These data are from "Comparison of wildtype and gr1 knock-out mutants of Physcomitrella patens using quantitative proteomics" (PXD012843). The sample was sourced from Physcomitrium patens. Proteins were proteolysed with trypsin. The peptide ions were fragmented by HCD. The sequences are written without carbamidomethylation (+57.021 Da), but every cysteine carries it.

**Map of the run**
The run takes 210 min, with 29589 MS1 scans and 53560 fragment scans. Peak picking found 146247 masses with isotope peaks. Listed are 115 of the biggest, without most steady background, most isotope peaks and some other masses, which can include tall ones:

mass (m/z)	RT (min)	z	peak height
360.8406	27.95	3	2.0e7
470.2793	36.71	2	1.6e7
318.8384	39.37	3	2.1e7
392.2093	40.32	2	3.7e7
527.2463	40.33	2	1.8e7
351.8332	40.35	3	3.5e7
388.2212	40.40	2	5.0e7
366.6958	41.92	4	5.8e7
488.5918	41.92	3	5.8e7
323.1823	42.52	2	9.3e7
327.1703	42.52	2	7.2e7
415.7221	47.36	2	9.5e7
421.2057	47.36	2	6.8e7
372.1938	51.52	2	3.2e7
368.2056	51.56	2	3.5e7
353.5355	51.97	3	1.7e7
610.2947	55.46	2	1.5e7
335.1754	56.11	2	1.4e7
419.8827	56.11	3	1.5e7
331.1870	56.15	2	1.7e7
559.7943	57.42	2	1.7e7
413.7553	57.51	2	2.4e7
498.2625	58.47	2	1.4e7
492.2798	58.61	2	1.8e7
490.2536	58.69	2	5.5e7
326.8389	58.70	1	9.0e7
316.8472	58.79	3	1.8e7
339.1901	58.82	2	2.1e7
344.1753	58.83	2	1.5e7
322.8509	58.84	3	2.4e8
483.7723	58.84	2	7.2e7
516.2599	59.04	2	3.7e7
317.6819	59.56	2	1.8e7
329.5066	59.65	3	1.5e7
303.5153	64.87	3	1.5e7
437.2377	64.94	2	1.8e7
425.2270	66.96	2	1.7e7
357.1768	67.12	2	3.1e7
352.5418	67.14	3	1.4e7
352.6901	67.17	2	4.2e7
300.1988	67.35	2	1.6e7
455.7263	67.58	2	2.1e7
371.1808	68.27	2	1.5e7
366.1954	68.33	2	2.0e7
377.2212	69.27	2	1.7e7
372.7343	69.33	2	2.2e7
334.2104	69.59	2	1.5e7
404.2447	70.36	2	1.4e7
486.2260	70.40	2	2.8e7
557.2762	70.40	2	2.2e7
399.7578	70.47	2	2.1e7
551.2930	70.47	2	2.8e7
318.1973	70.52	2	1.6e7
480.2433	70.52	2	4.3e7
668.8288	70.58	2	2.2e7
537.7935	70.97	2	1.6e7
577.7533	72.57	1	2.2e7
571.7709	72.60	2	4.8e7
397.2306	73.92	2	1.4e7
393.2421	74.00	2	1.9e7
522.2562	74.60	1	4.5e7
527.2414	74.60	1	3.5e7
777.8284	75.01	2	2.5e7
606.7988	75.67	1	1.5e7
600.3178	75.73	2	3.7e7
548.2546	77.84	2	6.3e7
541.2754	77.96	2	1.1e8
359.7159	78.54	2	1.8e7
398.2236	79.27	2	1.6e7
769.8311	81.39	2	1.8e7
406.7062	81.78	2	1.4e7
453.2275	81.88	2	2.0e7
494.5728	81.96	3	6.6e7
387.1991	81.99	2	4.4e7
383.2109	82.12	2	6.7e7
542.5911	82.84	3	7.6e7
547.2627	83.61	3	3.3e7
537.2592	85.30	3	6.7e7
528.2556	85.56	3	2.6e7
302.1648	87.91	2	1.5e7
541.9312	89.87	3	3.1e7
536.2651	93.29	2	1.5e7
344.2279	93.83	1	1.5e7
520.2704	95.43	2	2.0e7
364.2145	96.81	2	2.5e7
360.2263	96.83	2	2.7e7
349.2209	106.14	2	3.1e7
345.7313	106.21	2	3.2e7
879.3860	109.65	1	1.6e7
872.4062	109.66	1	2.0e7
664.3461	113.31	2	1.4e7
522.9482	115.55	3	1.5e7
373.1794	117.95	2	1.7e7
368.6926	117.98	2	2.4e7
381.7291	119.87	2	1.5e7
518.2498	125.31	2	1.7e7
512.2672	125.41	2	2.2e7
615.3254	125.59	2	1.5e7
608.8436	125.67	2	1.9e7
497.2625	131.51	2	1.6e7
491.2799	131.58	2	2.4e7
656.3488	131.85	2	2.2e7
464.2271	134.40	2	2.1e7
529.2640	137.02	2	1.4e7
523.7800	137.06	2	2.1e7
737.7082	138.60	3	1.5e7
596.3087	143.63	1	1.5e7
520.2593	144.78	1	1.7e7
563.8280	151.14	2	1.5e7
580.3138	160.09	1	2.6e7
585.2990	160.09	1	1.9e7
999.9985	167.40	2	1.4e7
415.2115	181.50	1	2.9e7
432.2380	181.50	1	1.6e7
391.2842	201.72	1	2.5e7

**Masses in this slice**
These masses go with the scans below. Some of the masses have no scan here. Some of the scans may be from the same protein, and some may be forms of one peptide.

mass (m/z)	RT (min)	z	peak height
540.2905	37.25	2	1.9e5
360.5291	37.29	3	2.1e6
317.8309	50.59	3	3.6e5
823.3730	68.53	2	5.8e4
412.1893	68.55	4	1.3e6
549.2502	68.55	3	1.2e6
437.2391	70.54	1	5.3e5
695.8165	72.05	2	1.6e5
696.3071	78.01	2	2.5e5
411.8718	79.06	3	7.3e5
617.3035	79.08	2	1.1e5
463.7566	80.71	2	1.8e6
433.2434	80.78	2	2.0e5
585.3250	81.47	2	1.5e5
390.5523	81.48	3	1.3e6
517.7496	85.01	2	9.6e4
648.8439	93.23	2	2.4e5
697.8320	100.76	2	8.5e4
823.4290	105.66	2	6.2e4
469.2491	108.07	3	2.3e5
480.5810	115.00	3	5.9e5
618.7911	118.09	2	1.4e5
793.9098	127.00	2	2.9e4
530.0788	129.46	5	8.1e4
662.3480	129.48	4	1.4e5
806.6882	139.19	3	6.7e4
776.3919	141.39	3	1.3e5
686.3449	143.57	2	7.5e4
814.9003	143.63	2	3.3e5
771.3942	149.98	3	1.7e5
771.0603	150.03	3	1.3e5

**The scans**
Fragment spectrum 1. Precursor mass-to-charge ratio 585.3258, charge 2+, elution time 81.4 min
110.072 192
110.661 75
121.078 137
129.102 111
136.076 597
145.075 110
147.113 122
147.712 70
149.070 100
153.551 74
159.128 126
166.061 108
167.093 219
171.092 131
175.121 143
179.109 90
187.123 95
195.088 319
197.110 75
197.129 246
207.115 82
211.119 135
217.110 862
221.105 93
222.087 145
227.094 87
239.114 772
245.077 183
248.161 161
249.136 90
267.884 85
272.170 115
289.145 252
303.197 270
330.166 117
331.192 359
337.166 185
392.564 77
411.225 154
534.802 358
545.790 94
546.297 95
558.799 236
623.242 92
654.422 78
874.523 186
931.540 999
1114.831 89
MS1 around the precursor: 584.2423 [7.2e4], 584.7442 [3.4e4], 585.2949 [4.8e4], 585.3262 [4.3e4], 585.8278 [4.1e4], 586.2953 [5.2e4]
Best hit: THGGYGIIVPR
Conf.: almost certain, 99%
Ion assignments: 110.072 imm H, 136.076 imm Y, 175.121 y1, 211.119 a2, 221.105 b2-H2O, 239.114 b2, 272.170 y2, 534.802 y10++, 654.422 y6, 874.523 y8, 931.540 y9

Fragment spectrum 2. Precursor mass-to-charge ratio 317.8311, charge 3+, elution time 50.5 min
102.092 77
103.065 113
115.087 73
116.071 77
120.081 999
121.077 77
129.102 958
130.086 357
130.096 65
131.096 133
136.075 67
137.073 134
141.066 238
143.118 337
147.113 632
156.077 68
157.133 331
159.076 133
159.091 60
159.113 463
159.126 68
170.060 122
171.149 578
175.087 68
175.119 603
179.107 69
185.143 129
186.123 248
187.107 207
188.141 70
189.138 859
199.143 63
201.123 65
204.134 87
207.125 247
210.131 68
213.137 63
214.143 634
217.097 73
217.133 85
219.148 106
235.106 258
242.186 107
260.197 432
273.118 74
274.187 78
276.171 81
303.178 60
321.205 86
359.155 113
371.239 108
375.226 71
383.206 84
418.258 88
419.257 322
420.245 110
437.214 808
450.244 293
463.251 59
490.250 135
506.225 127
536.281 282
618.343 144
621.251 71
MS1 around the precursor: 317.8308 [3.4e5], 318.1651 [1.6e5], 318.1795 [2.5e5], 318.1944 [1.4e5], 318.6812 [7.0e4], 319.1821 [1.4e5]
Best hit: ADFKDDIK
Conf.: almost certain, 98%
Ion assignments: 120.081 imm F, 129.102 y1-H2O, 130.086 y1-NH3, 147.113 y1, 159.076 a2, 242.186 y2-H2O, 260.197 y2, 359.155 int. KDD, 375.226 y3, 383.206 y6++, 490.250 y4, 506.225 int. DFKD, 618.343 y5

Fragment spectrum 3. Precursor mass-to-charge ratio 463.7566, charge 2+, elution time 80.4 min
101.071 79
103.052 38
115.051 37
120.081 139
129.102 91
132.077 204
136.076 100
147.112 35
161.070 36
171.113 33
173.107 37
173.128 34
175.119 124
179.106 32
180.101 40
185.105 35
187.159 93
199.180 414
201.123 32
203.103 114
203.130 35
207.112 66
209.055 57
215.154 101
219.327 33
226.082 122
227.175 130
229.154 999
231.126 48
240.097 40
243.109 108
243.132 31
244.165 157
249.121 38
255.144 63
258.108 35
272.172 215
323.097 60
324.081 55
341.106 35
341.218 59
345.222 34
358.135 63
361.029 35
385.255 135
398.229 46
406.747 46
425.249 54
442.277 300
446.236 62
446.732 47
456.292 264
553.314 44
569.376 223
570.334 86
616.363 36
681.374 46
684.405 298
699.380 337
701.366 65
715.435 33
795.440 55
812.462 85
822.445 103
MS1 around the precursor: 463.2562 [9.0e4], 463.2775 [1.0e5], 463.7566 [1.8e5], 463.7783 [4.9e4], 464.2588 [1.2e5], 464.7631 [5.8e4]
Best hit: NQDLALPR
Conf.: almost certain, 99%
Ion assignments: 101.071 imm Q, 175.119 y1, 226.082 b2-NH3, 243.109 b2, 255.144 y2-NH3, 272.172 y2, 341.106 b3-NH3, 358.135 b3, 385.255 y3, 456.292 y4, 569.376 y5, 684.405 y6, 795.440 y7-NH3, 812.462 y7
Another precursor seems to contribute: LLEQPGIR (2+), giving 227.175 b2, 345.222 y3, 442.277 y4, 570.334 y5, 699.380 y6

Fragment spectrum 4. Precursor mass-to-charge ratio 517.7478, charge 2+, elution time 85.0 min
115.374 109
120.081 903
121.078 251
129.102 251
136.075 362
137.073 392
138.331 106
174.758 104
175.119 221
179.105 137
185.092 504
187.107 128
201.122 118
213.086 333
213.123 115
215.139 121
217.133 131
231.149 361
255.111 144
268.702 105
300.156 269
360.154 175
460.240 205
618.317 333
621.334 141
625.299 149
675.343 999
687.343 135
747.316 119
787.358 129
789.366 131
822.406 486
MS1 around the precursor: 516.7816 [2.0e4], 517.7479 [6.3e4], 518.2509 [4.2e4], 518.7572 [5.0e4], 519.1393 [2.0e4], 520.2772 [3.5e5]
Best hit: DPFGGTVGER
Conf.: more likely than not, 80%
Ion assignments: 120.081 imm F, 175.119 y1, 185.092 a2, 201.122 int. TV, 213.086 b2, 360.154 b3, 460.240 y9++, 618.317 y6, 675.343 y7, 822.406 y8

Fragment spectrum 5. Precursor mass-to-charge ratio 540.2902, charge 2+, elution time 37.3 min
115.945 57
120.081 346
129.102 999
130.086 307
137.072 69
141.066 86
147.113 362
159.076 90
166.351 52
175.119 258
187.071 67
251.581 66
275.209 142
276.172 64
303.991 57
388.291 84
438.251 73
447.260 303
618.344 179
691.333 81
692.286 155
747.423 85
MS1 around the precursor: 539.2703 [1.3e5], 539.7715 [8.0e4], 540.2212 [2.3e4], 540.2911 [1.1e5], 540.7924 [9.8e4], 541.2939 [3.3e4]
Relative to scan 2, this peptide measures about 128.09 Da heavier. Recurring here: that scan's y1. Shifted by that mass, divided by the ion's charge: scan 2's y2 to 388.291 (y3 here), y4 to 618.344 (y5 here), y6++ to 447.260 (y7++ here).
Best hit: ADFKDDIKK
Conf.: almost certain, 99%
Ion assignments: 120.081 imm F, 129.102 y1-H2O, 130.086 y1-NH3, 147.113 y1, 159.076 a2, 187.071 b2, 275.209 y2, 276.172 int. FK, 388.291 y3, 438.251 y7-H2O++, 447.260 y7++, 618.344 y5, 692.286 b6

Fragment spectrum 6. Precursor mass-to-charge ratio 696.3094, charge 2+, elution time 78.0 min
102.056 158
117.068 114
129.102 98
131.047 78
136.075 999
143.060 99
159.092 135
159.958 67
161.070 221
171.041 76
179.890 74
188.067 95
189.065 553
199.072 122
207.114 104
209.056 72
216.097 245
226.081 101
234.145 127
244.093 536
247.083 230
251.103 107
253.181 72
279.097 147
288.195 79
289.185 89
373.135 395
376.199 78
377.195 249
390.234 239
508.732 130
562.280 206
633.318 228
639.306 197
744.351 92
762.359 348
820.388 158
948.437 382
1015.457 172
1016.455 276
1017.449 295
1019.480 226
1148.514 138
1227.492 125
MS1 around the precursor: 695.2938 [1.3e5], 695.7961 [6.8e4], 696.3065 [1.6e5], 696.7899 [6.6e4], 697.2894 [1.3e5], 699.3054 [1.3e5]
Best hit: NEEAWEAGN[Deamidated]GVSK
Conf.: almost certain, 98%
Ion assignments: 102.056 imm E, 129.102 y1-H2O, 159.092 imm W, 216.097 a2, 226.081 b2-H2O, 234.145 y2, 244.093 b2, 373.135 b3, 390.234 y4, 562.280 y6, 633.318 y7, 744.351 y8-H2O, 762.359 y8, 948.437 y9, 1019.480 y10, 1148.514 y11, 1227.492 b12-H2O

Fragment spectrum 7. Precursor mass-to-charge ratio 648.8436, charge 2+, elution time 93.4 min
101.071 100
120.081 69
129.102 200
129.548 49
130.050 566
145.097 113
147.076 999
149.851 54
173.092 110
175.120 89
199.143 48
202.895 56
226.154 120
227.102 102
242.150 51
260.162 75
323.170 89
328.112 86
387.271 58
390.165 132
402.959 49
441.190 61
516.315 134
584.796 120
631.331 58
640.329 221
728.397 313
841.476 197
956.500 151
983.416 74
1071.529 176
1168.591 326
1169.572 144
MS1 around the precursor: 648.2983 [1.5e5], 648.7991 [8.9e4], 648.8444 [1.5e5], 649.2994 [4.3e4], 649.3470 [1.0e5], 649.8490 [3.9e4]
Best hit: KPDDLPDEIVR
Conf.: almost certain, 99%
Ion assignments: 175.120 y1, 226.154 b2, 323.170 b3-H2O, 328.112 int. PDD, 387.271 y3, 516.315 y4, 584.796 y10++, 631.331 y5, 640.329 p-NH3++, 728.397 y6, 841.476 y7, 956.500 y8, 1071.529 y9, 1168.591 y10

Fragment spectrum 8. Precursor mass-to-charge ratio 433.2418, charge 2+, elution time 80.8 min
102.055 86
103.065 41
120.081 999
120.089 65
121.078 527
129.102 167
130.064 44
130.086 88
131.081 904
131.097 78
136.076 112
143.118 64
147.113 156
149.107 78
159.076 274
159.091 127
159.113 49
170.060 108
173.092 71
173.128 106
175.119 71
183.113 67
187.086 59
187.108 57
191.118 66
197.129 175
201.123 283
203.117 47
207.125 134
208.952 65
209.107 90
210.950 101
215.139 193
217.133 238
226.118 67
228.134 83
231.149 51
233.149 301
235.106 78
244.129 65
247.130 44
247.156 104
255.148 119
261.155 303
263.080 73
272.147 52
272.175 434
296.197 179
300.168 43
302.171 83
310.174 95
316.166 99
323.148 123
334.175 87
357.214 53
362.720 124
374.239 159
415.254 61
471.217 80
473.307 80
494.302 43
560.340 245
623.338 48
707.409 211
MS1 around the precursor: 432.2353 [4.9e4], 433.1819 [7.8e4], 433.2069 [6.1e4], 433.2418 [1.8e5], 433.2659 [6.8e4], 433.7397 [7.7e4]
Best hit: SAFSVINK
Conf.: almost certain, 99%
Ion assignments: 120.081 imm F, 129.102 y1-H2O, 130.086 y1-NH3, 131.081 a2, 147.113 y1, 159.076 b2, 244.129 y2-NH3, 261.155 y2, 316.166 int. FSV-H2O, 334.175 int. FSV, 357.214 y3-NH3, 374.239 y3, 473.307 y4, 560.340 y5, 707.409 y6

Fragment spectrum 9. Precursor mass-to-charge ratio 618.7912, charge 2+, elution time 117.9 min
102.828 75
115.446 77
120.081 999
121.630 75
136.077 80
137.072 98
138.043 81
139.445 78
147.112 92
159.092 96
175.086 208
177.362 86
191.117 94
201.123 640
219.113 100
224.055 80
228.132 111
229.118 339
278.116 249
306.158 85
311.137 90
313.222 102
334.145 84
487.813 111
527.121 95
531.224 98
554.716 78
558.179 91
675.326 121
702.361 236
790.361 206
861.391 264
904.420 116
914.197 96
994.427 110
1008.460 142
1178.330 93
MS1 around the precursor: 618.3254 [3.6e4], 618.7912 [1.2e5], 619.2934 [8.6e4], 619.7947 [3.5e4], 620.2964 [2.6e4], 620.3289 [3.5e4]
Best hit: DLFADAEAEQK
Conf.: almost certain, 99%
Ion assignments: 120.081 imm F, 147.112 y1, 191.117 int. FA-CO, 201.123 a2, 219.113 int. FA, 229.118 b2, 675.326 y6, 790.361 y7, 861.391 y8, 1008.460 y9

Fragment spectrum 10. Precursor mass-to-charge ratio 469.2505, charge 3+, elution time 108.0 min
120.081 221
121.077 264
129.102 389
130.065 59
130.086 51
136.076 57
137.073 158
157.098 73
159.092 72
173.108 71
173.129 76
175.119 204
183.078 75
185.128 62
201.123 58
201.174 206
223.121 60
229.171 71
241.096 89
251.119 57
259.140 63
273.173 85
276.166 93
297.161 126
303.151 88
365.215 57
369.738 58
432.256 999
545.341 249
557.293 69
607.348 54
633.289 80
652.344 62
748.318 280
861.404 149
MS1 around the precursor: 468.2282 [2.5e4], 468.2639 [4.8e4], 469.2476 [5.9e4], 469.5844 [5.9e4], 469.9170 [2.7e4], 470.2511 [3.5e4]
Best hit: KDEM[Oxidation]IDIIGVTR
Conf.: almost certain, 99%
Ion assignments: 129.102 int. GV-CO, 157.098 int. GV, 173.129 int. VT-CO, 175.119 y1, 201.123 int. VT, 259.140 y2-NH3, 273.173 y5++, 276.166 y2, 432.256 y4, 545.341 y5, 633.289 b5, 748.318 b6, 861.404 b7

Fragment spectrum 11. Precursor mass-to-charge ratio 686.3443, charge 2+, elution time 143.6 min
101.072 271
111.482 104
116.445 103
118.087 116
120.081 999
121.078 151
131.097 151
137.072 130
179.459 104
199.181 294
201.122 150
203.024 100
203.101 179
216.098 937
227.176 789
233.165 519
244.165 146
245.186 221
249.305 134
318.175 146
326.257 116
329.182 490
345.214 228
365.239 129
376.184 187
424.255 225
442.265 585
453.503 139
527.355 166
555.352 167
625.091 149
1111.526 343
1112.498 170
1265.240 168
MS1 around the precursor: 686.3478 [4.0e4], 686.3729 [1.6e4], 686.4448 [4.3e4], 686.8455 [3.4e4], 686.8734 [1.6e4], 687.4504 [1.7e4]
Best hit: LFDETSTFLGGGK
Conf.: highly likely, 90%
Ion assignments: 120.081 imm F, 233.165 a2, 318.175 y4, 376.184 b3, 1111.526 b10

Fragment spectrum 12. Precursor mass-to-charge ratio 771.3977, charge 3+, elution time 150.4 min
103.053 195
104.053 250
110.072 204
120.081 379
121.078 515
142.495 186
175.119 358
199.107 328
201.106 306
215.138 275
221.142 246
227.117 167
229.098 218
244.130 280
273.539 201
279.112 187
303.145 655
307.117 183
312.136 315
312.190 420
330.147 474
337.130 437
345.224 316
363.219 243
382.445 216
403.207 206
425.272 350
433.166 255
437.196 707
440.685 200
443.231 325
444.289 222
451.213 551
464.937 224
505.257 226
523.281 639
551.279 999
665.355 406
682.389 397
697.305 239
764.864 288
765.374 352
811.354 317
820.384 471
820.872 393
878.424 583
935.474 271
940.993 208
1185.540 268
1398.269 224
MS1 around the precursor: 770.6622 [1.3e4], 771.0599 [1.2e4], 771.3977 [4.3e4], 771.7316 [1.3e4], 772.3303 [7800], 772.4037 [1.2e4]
Best hit: MPTLIVQTEIDDSADHTVGLR via the M+1 peak
Conf.: almost certain, 99%
Ion assignments: 104.053 imm M, 110.072 imm H, 175.119 y1, 201.106 a2, 229.098 b2, 312.136 b3-H2O, 312.190 int. PTL, 330.147 b3, 345.224 y3, 425.272 int. PTLI, 443.231 b4, 444.289 y4, 682.389 y6, 764.864 y14++, 765.374 p-NH3+++, 820.384 y15-NH3++, 878.424 y16++, 1185.540 y11

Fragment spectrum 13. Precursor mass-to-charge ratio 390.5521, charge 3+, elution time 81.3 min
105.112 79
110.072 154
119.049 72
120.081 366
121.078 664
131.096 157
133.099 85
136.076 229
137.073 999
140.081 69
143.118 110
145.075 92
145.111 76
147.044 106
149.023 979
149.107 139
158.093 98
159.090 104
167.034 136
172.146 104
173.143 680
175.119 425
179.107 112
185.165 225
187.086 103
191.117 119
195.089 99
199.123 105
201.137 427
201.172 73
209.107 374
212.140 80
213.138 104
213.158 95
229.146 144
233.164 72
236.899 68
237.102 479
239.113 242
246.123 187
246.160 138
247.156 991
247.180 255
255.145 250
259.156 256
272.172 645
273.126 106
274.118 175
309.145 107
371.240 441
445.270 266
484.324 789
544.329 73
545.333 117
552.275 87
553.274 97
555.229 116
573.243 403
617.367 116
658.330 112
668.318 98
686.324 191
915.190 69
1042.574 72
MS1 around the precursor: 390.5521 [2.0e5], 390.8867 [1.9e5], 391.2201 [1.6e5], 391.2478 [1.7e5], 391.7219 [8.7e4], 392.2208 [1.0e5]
The same neutral mass as scan 1, in a different charge state and at about the same time. The peaks in common include that scan's b2, y1 and y2.
Best hit: THGGYGIIVPR
Conf.: almost certain, 99%
Ion assignments: 110.072 imm H, 136.076 imm Y, 158.093 y1-NH3, 175.119 y1, 239.113 b2, 255.145 y2-NH3, 272.172 y2, 371.240 y3, 484.324 y4, 555.229 b6-H2O, 573.243 b6, 658.330 a7, 668.318 b7-H2O, 686.324 b7

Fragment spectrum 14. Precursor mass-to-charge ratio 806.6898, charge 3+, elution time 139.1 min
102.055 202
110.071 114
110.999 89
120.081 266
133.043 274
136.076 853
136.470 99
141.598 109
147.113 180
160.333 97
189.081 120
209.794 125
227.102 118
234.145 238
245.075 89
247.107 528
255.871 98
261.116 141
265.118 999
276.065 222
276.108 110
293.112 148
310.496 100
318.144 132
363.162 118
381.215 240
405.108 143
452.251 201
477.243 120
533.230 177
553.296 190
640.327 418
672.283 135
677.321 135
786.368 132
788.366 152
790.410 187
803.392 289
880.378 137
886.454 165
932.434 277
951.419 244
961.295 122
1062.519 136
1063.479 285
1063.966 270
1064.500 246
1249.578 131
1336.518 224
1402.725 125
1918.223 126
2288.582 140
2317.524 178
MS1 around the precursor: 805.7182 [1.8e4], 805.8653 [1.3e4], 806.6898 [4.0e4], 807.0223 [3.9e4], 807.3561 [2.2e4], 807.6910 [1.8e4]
Best hit: EYPELHEAICDEEYSTAFSK
Conf.: almost certain, 99%
Ion assignments: 102.055 a1, 110.071 imm H, 120.081 imm F, 133.043 imm C(cam), 136.076 imm Y, 147.113 y1, 227.102 int. PE, 234.145 y2, 245.075 int. DE, 265.118 a2, 276.065 int. CD, 293.112 b2, 381.215 y3, 405.108 int. CDE, 452.251 y4, 477.243 int. PELH, 553.296 y5, 640.327 y6, 677.321 int. PELHEA, 786.368 y7-NH3, 803.392 y7, 880.378 b7-H2O, 932.434 y8, 951.419 b8-H2O, 1063.479 y18++, 1064.500 b9-H2O, 1336.518 y11

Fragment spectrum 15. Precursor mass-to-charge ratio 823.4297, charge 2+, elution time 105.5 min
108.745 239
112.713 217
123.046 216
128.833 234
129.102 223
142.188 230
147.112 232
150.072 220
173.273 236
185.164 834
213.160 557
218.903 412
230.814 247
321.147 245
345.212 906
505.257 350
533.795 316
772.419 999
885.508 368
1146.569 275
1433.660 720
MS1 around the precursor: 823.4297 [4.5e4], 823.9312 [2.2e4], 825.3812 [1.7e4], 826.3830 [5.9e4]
Best hit: IVSAENM[Oxidation]IGLQEPTK
Conf.: highly likely, 90%
Ion assignments: 129.102 y1-H2O, 147.112 y1, 185.164 a2, 213.160 b2, 345.212 y3, 772.419 y7, 885.508 y8, 1146.569 y10

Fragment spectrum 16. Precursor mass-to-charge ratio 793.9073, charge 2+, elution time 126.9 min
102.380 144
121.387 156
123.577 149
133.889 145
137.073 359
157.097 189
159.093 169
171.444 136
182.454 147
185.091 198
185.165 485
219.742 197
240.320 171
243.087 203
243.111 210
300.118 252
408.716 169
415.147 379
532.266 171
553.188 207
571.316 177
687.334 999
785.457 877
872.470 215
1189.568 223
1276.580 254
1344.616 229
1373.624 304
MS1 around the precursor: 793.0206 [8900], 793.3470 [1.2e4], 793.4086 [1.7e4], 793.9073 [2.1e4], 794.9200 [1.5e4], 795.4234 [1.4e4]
Best hit: LVPSDDSSPELSALR via the M+1 peak
Conf.: highly likely, 90%
Ion assignments: 157.097 int. PS-CO, 185.091 int. PS, 185.165 a2, 300.118 int. PSD, 415.147 int. PSDD, 687.334 y13++, 785.457 y7, 872.470 y8, 1189.568 y11, 1276.580 y12

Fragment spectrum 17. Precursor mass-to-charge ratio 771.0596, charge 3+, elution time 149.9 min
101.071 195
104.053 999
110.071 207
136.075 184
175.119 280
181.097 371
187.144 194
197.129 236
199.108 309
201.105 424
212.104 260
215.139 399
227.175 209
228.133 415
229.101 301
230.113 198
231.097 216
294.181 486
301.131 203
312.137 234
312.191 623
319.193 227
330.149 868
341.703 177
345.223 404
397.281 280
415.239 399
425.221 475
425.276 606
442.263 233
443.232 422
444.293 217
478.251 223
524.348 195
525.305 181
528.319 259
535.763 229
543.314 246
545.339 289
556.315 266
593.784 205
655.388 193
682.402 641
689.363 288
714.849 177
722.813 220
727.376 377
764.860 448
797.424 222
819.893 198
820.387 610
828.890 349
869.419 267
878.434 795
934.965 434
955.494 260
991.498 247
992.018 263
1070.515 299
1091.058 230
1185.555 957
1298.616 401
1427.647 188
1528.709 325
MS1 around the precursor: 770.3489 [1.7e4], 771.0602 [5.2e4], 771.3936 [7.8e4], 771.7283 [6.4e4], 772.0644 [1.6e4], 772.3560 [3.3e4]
Best hit: MPTLIVQTEIDDSADHTVGLR
Conf.: almost certain, 99%
Ion assignments: 101.071 imm Q, 104.053 imm M, 110.071 imm H, 175.119 y1, 181.097 int. PT-H2O, 187.144 int. TL-CO, 197.129 int. TL-H2O, 199.108 int. PT, 201.105 a2, 212.104 int. QT-H2O, 215.139 int. TL, 227.175 int. LI, 228.133 int. VQ, 229.101 b2, 230.113 int. QT, 231.097 int. TE, 294.181 int. PTL-H2O, 312.137 b3-H2O, 312.191 int. PTL, 330.149 b3, 341.703 y6++, 345.223 y3, 415.239 a4, 425.221 b4-H2O, 425.276 int. PTLI, 442.263 int. IVQT, 443.232 b4, 444.293 y4, 478.251 y9++, 528.319 y5-NH3, 535.763 y10++, 545.339 y5, 556.315 b5, 655.388 b6, 682.402 y6, 727.376 y20+++, 764.860 y14++, 797.424 y7, 819.893 y15-H2O++, 820.387 y15-NH3++, 828.890 y15++, 869.419 y16-H2O++, 878.434 y16++, 934.965 y17++, 955.494 y9, 991.498 y18++, 1070.515 y10, 1185.555 y11, 1298.616 y12, 1528.709 y14

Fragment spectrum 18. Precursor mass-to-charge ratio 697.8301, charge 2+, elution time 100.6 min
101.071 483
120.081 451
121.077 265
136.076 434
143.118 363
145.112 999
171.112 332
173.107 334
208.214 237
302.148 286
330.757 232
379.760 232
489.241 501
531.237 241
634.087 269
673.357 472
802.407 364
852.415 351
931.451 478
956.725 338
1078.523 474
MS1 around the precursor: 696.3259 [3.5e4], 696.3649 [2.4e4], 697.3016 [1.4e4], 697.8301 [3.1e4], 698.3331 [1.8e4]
Best hit: STQFEEAIAGGER
Conf.: highly likely, 90%
Ion assignments: 101.071 imm Q, 120.081 imm F, 489.241 y5, 673.357 y7, 802.407 y8, 931.451 y9, 1078.523 y10

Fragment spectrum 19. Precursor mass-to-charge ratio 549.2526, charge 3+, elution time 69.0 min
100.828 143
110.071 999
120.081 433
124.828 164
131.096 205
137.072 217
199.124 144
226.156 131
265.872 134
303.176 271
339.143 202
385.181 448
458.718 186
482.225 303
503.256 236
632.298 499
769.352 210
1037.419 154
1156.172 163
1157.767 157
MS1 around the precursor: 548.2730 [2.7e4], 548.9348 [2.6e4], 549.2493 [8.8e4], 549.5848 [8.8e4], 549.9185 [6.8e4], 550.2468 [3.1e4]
Best hit: SNHIDYFHEAEQR
Conf.: almost certain, 99%
Ion assignments: 110.071 imm H, 120.081 imm F, 303.176 y2, 339.143 b3, 385.181 y6++, 458.718 y7++, 482.225 y11+++, 503.256 y4, 632.298 y5, 769.352 y6

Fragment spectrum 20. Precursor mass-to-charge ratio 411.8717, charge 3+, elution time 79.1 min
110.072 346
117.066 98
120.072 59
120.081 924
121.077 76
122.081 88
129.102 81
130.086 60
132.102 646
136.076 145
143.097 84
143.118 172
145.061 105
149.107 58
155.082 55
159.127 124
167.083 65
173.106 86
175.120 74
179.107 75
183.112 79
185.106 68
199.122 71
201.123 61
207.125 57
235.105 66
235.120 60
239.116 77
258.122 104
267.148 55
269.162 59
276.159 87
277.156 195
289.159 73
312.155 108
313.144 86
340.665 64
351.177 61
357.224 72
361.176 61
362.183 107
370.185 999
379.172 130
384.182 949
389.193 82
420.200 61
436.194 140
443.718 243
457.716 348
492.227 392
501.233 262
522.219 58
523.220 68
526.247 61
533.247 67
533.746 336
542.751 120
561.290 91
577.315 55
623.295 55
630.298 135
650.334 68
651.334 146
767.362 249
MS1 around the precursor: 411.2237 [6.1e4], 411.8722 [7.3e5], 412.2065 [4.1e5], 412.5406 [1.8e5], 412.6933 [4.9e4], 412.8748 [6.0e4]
Best hit: SGPHGPPHFSTL
Conf.: almost certain, 99%
Ion assignments: 110.072 imm H, 117.066 a2, 120.081 imm F, 132.102 y1, 145.061 b2, 155.082 int. GP, 207.125 int. PH-CO, 235.105 int. FS, 235.120 int. PH, 258.122 b6-H2O++, 351.177 a4, 379.172 b4, 384.182 b8++, 389.193 int. PHGP, 436.194 b5, 457.716 b9++, 492.227 b10-H2O++, 501.233 b10++, 533.247 b6, 542.751 b11-H2O++, 630.298 b7, 767.362 b8

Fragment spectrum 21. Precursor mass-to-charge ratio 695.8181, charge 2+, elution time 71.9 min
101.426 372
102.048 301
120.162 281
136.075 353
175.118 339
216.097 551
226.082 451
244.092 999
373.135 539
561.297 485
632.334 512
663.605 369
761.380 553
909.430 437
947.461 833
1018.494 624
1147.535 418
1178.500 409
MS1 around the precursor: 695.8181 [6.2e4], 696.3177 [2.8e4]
Relative to scan 6, this peptide measures about 0.98 Da lighter. Shared peaks include scan 6's b2 and b3. Moved by the same mass: that scan's y6 to 561.297, y7 to 632.334, y8 to 761.380, y9 to 947.461, y10 to 1018.494.
Best hit: NEEAWEAGNGVSK
Conf.: almost certain, 99%
Ion assignments: 216.097 a2, 226.082 b2-H2O, 244.092 b2, 373.135 b3, 561.297 y6, 632.334 y7, 761.380 y8, 947.461 y9, 1018.494 y10, 1147.535 y11

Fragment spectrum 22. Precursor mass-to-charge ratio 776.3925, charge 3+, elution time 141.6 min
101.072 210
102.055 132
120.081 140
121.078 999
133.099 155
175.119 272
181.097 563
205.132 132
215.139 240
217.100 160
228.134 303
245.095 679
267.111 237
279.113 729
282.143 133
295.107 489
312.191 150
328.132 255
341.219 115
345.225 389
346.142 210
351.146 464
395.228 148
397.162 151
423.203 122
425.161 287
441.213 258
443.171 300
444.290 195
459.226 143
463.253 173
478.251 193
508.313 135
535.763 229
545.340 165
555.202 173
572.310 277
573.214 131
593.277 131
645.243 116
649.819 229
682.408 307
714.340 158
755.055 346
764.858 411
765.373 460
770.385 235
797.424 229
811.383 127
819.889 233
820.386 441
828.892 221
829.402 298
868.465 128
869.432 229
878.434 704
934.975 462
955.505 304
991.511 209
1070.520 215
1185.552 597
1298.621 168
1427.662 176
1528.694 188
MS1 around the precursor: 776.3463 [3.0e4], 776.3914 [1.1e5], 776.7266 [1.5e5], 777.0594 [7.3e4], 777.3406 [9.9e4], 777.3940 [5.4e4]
Compared with scan 17, this peptide measures about 16.00 Da heavier. Shared peaks include scan 17's y10++, y11, y12, y14++, y15++, y16++, y17++ and y18++. Shifted by that mass: that scan's b2 to 245.095, b3 to 346.142, b4 to 459.226, b5 to 572.310.
Best hit: M[Oxidation]PTLIVQTEIDDSADHTVGLR
Conf.: almost certain, 99%
Ion assignments: 101.072 imm Q, 102.055 imm E, 175.119 y1, 181.097 b2-CH4SO, 215.139 int. TL, 217.100 a2, 228.134 int. VQ, 245.095 b2, 282.143 b3-CH4SO, 312.191 int. PTL, 328.132 b3-H2O, 341.219 int. IVQ, 345.225 y3, 346.142 b3, 395.228 b4-CH4SO, 441.213 b4-H2O, 444.290 y4, 459.226 b4, 478.251 y9++, 508.313 b5-CH4SO, 535.763 y10++, 545.340 y5, 572.310 b5, 593.277 y11++, 649.819 y12++, 682.408 y6, 714.340 y13++, 755.055 p-CH4SO+++, 764.858 y14++, 770.385 p-H2O+++, 797.424 y7, 819.889 y15-H2O++, 820.386 y15-NH3++, 828.892 y15++, 868.465 y8, 869.432 y16-H2O++, 878.434 y16++, 934.975 y17++, 955.505 y9, 991.511 y18++, 1070.520 y10, 1185.552 y11, 1298.621 y12, 1427.662 y13

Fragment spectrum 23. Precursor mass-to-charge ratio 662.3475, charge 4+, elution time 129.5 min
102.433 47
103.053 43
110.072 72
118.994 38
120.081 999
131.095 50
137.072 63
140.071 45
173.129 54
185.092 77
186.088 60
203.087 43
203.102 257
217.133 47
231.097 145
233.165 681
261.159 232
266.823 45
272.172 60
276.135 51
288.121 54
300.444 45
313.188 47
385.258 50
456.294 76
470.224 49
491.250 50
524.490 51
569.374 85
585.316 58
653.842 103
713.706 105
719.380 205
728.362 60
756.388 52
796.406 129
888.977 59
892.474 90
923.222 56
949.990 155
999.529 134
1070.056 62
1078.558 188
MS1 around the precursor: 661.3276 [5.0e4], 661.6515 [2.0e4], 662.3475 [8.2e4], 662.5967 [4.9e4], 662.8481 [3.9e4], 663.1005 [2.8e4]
Compared with scan 3, the neutral mass is about 1719.86 Da heavier. The peaks in common include scan 3's y2, y3, y4 and y5.
Best hit: FLTEGTVDINHLHDKNQDLALPR
Conf.: almost certain, 99%
Ion assignments: 110.072 imm H, 120.081 imm F, 203.102 int. TE-CO, 231.097 int. TE, 233.165 a2, 261.159 b2, 272.172 y2, 385.258 y3, 456.294 y4, 491.250 b4, 569.374 y5, 585.316 y10++, 653.842 y11++, 719.380 y19+++, 892.474 y15++, 949.990 y16++, 999.529 y17++, 1070.056 y19-NH3++, 1078.558 y19++

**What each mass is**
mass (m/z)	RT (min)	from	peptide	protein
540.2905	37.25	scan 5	ADFKDDIKK	Serine aminopeptidase S33 domain-containing protein (A9U2A2)
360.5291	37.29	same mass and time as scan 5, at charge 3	ADFKDDIKK	Serine aminopeptidase S33 domain-containing protein (A9U2A2)
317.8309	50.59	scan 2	ADFKDDIK	Serine aminopeptidase S33 domain-containing protein (A9U2A2)
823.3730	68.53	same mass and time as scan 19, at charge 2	SNHIDYFHEAEQR	Serine aminopeptidase S33 domain-containing protein (A9U2A2)
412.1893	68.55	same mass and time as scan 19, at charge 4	SNHIDYFHEAEQR	Serine aminopeptidase S33 domain-containing protein (A9U2A2)
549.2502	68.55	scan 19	SNHIDYFHEAEQR	Serine aminopeptidase S33 domain-containing protein (A9U2A2)
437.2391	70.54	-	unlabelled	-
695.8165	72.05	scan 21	NEEAWEAGNGVSK	Sigma 54 modulation/S30EA ribosomal protein C-terminal domain-containing protein (A0A2K1J211)
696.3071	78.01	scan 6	NEEAWEAGN[Deamidated]GVSK	Sigma 54 modulation/S30EA ribosomal protein C-terminal domain-containing protein (A0A2K1J211)
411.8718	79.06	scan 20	SGPHGPPHFSTL	Serine aminopeptidase S33 domain-containing protein (A9U2A2)
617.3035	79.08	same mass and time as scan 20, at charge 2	SGPHGPPHFSTL	Serine aminopeptidase S33 domain-containing protein (A9U2A2)
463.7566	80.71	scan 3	NQDLALPR	Serine aminopeptidase S33 domain-containing protein (A9U2A2)
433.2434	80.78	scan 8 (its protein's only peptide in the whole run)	SAFSVINK	Uncharacterized protein (A0A2K1IAE2) (rests on one peptide)
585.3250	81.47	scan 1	THGGYGIIVPR	Sigma 54 modulation/S30EA ribosomal protein C-terminal domain-containing protein (A0A2K1J211)
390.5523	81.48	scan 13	THGGYGIIVPR	Sigma 54 modulation/S30EA ribosomal protein C-terminal domain-containing protein (A0A2K1J211)
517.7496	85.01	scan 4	DPFGGTVGER (uncertain)	Sec16 Sec23-binding domain-containing protein (A0A7I4FK34), if the peptide is right
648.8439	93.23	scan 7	KPDDLPDEIVR	Sigma 54 modulation/S30EA ribosomal protein C-terminal domain-containing protein (A0A2K1J211)
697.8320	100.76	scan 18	STQFEEAIAGGER	Sec16 Sec23-binding domain-containing protein (A0A7I4FK34)
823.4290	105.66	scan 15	IVSAENM[Oxidation]IGLQEPTK	Vesicle-fusing ATPase (A0A2K1L298)
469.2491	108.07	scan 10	KDEM[Oxidation]IDIIGVTR	Predicted protein (A9TUZ9)
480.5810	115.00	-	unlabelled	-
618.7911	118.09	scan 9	DLFADAEAEQK	Vesicle-fusing ATPase (A0A2K1L298)
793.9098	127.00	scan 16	LVPSDDSSPELSALR via the M+1 peak	Sec16 Sec23-binding domain-containing protein (A0A7I4FK34)
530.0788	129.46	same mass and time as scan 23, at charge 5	FLTEGTVDINHLHDKNQDLALPR	Serine aminopeptidase S33 domain-containing protein (A9U2A2)
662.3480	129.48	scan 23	FLTEGTVDINHLHDKNQDLALPR	Serine aminopeptidase S33 domain-containing protein (A9U2A2)
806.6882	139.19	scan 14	EYPELHEAICDEEYSTAFSK	Serine aminopeptidase S33 domain-containing protein (A9U2A2)
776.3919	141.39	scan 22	M[Oxidation]PTLIVQTEIDDSADHTVGLR	Serine aminopeptidase S33 domain-containing protein (A9U2A2)
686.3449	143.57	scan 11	LFDETSTFLGGGK	Sec16 Sec23-binding domain-containing protein (A0A7I4FK34)
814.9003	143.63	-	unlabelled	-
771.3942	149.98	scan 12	MPTLIVQTEIDDSADHTVGLR via the M+1 peak	Serine aminopeptidase S33 domain-containing protein (A9U2A2)
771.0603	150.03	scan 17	MPTLIVQTEIDDSADHTVGLR	Serine aminopeptidase S33 domain-containing protein (A9U2A2)

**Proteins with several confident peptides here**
- Scans 1, 6, 7, 13 and 21: 3 peptides of Sigma 54 modulation/S30EA ribosomal protein C-terminal domain-containing protein (LOC112295268, A0A2K1J211). These scans cover residues 221-231 and 274-297 of its 299 residues.
- Scans 2, 3, 5, 12, 14, 17, 19, 20, 22 and 23: 8 peptides of Serine aminopeptidase S33 domain-containing protein (LOC112296038, A9U2A2). These scans cover residues 175-183, 223-242, 246-258, 359-379, 388-399 and 435-457 of its 469 residues.
- Scans 9 and 15: 2 peptides of Vesicle-fusing ATPase (LOC112278922, A0A2K1L298). These scans cover residues 299-309 and 559-573 of its 742 residues.
- Scans 11, 16 and 18: 3 peptides of Sec16 Sec23-binding domain-containing protein (LOC112276713, A0A7I4FK34). These scans cover residues 446-458, 815-829 and 1099-1111 of its 1195 residues. Scan 4 may belong here too.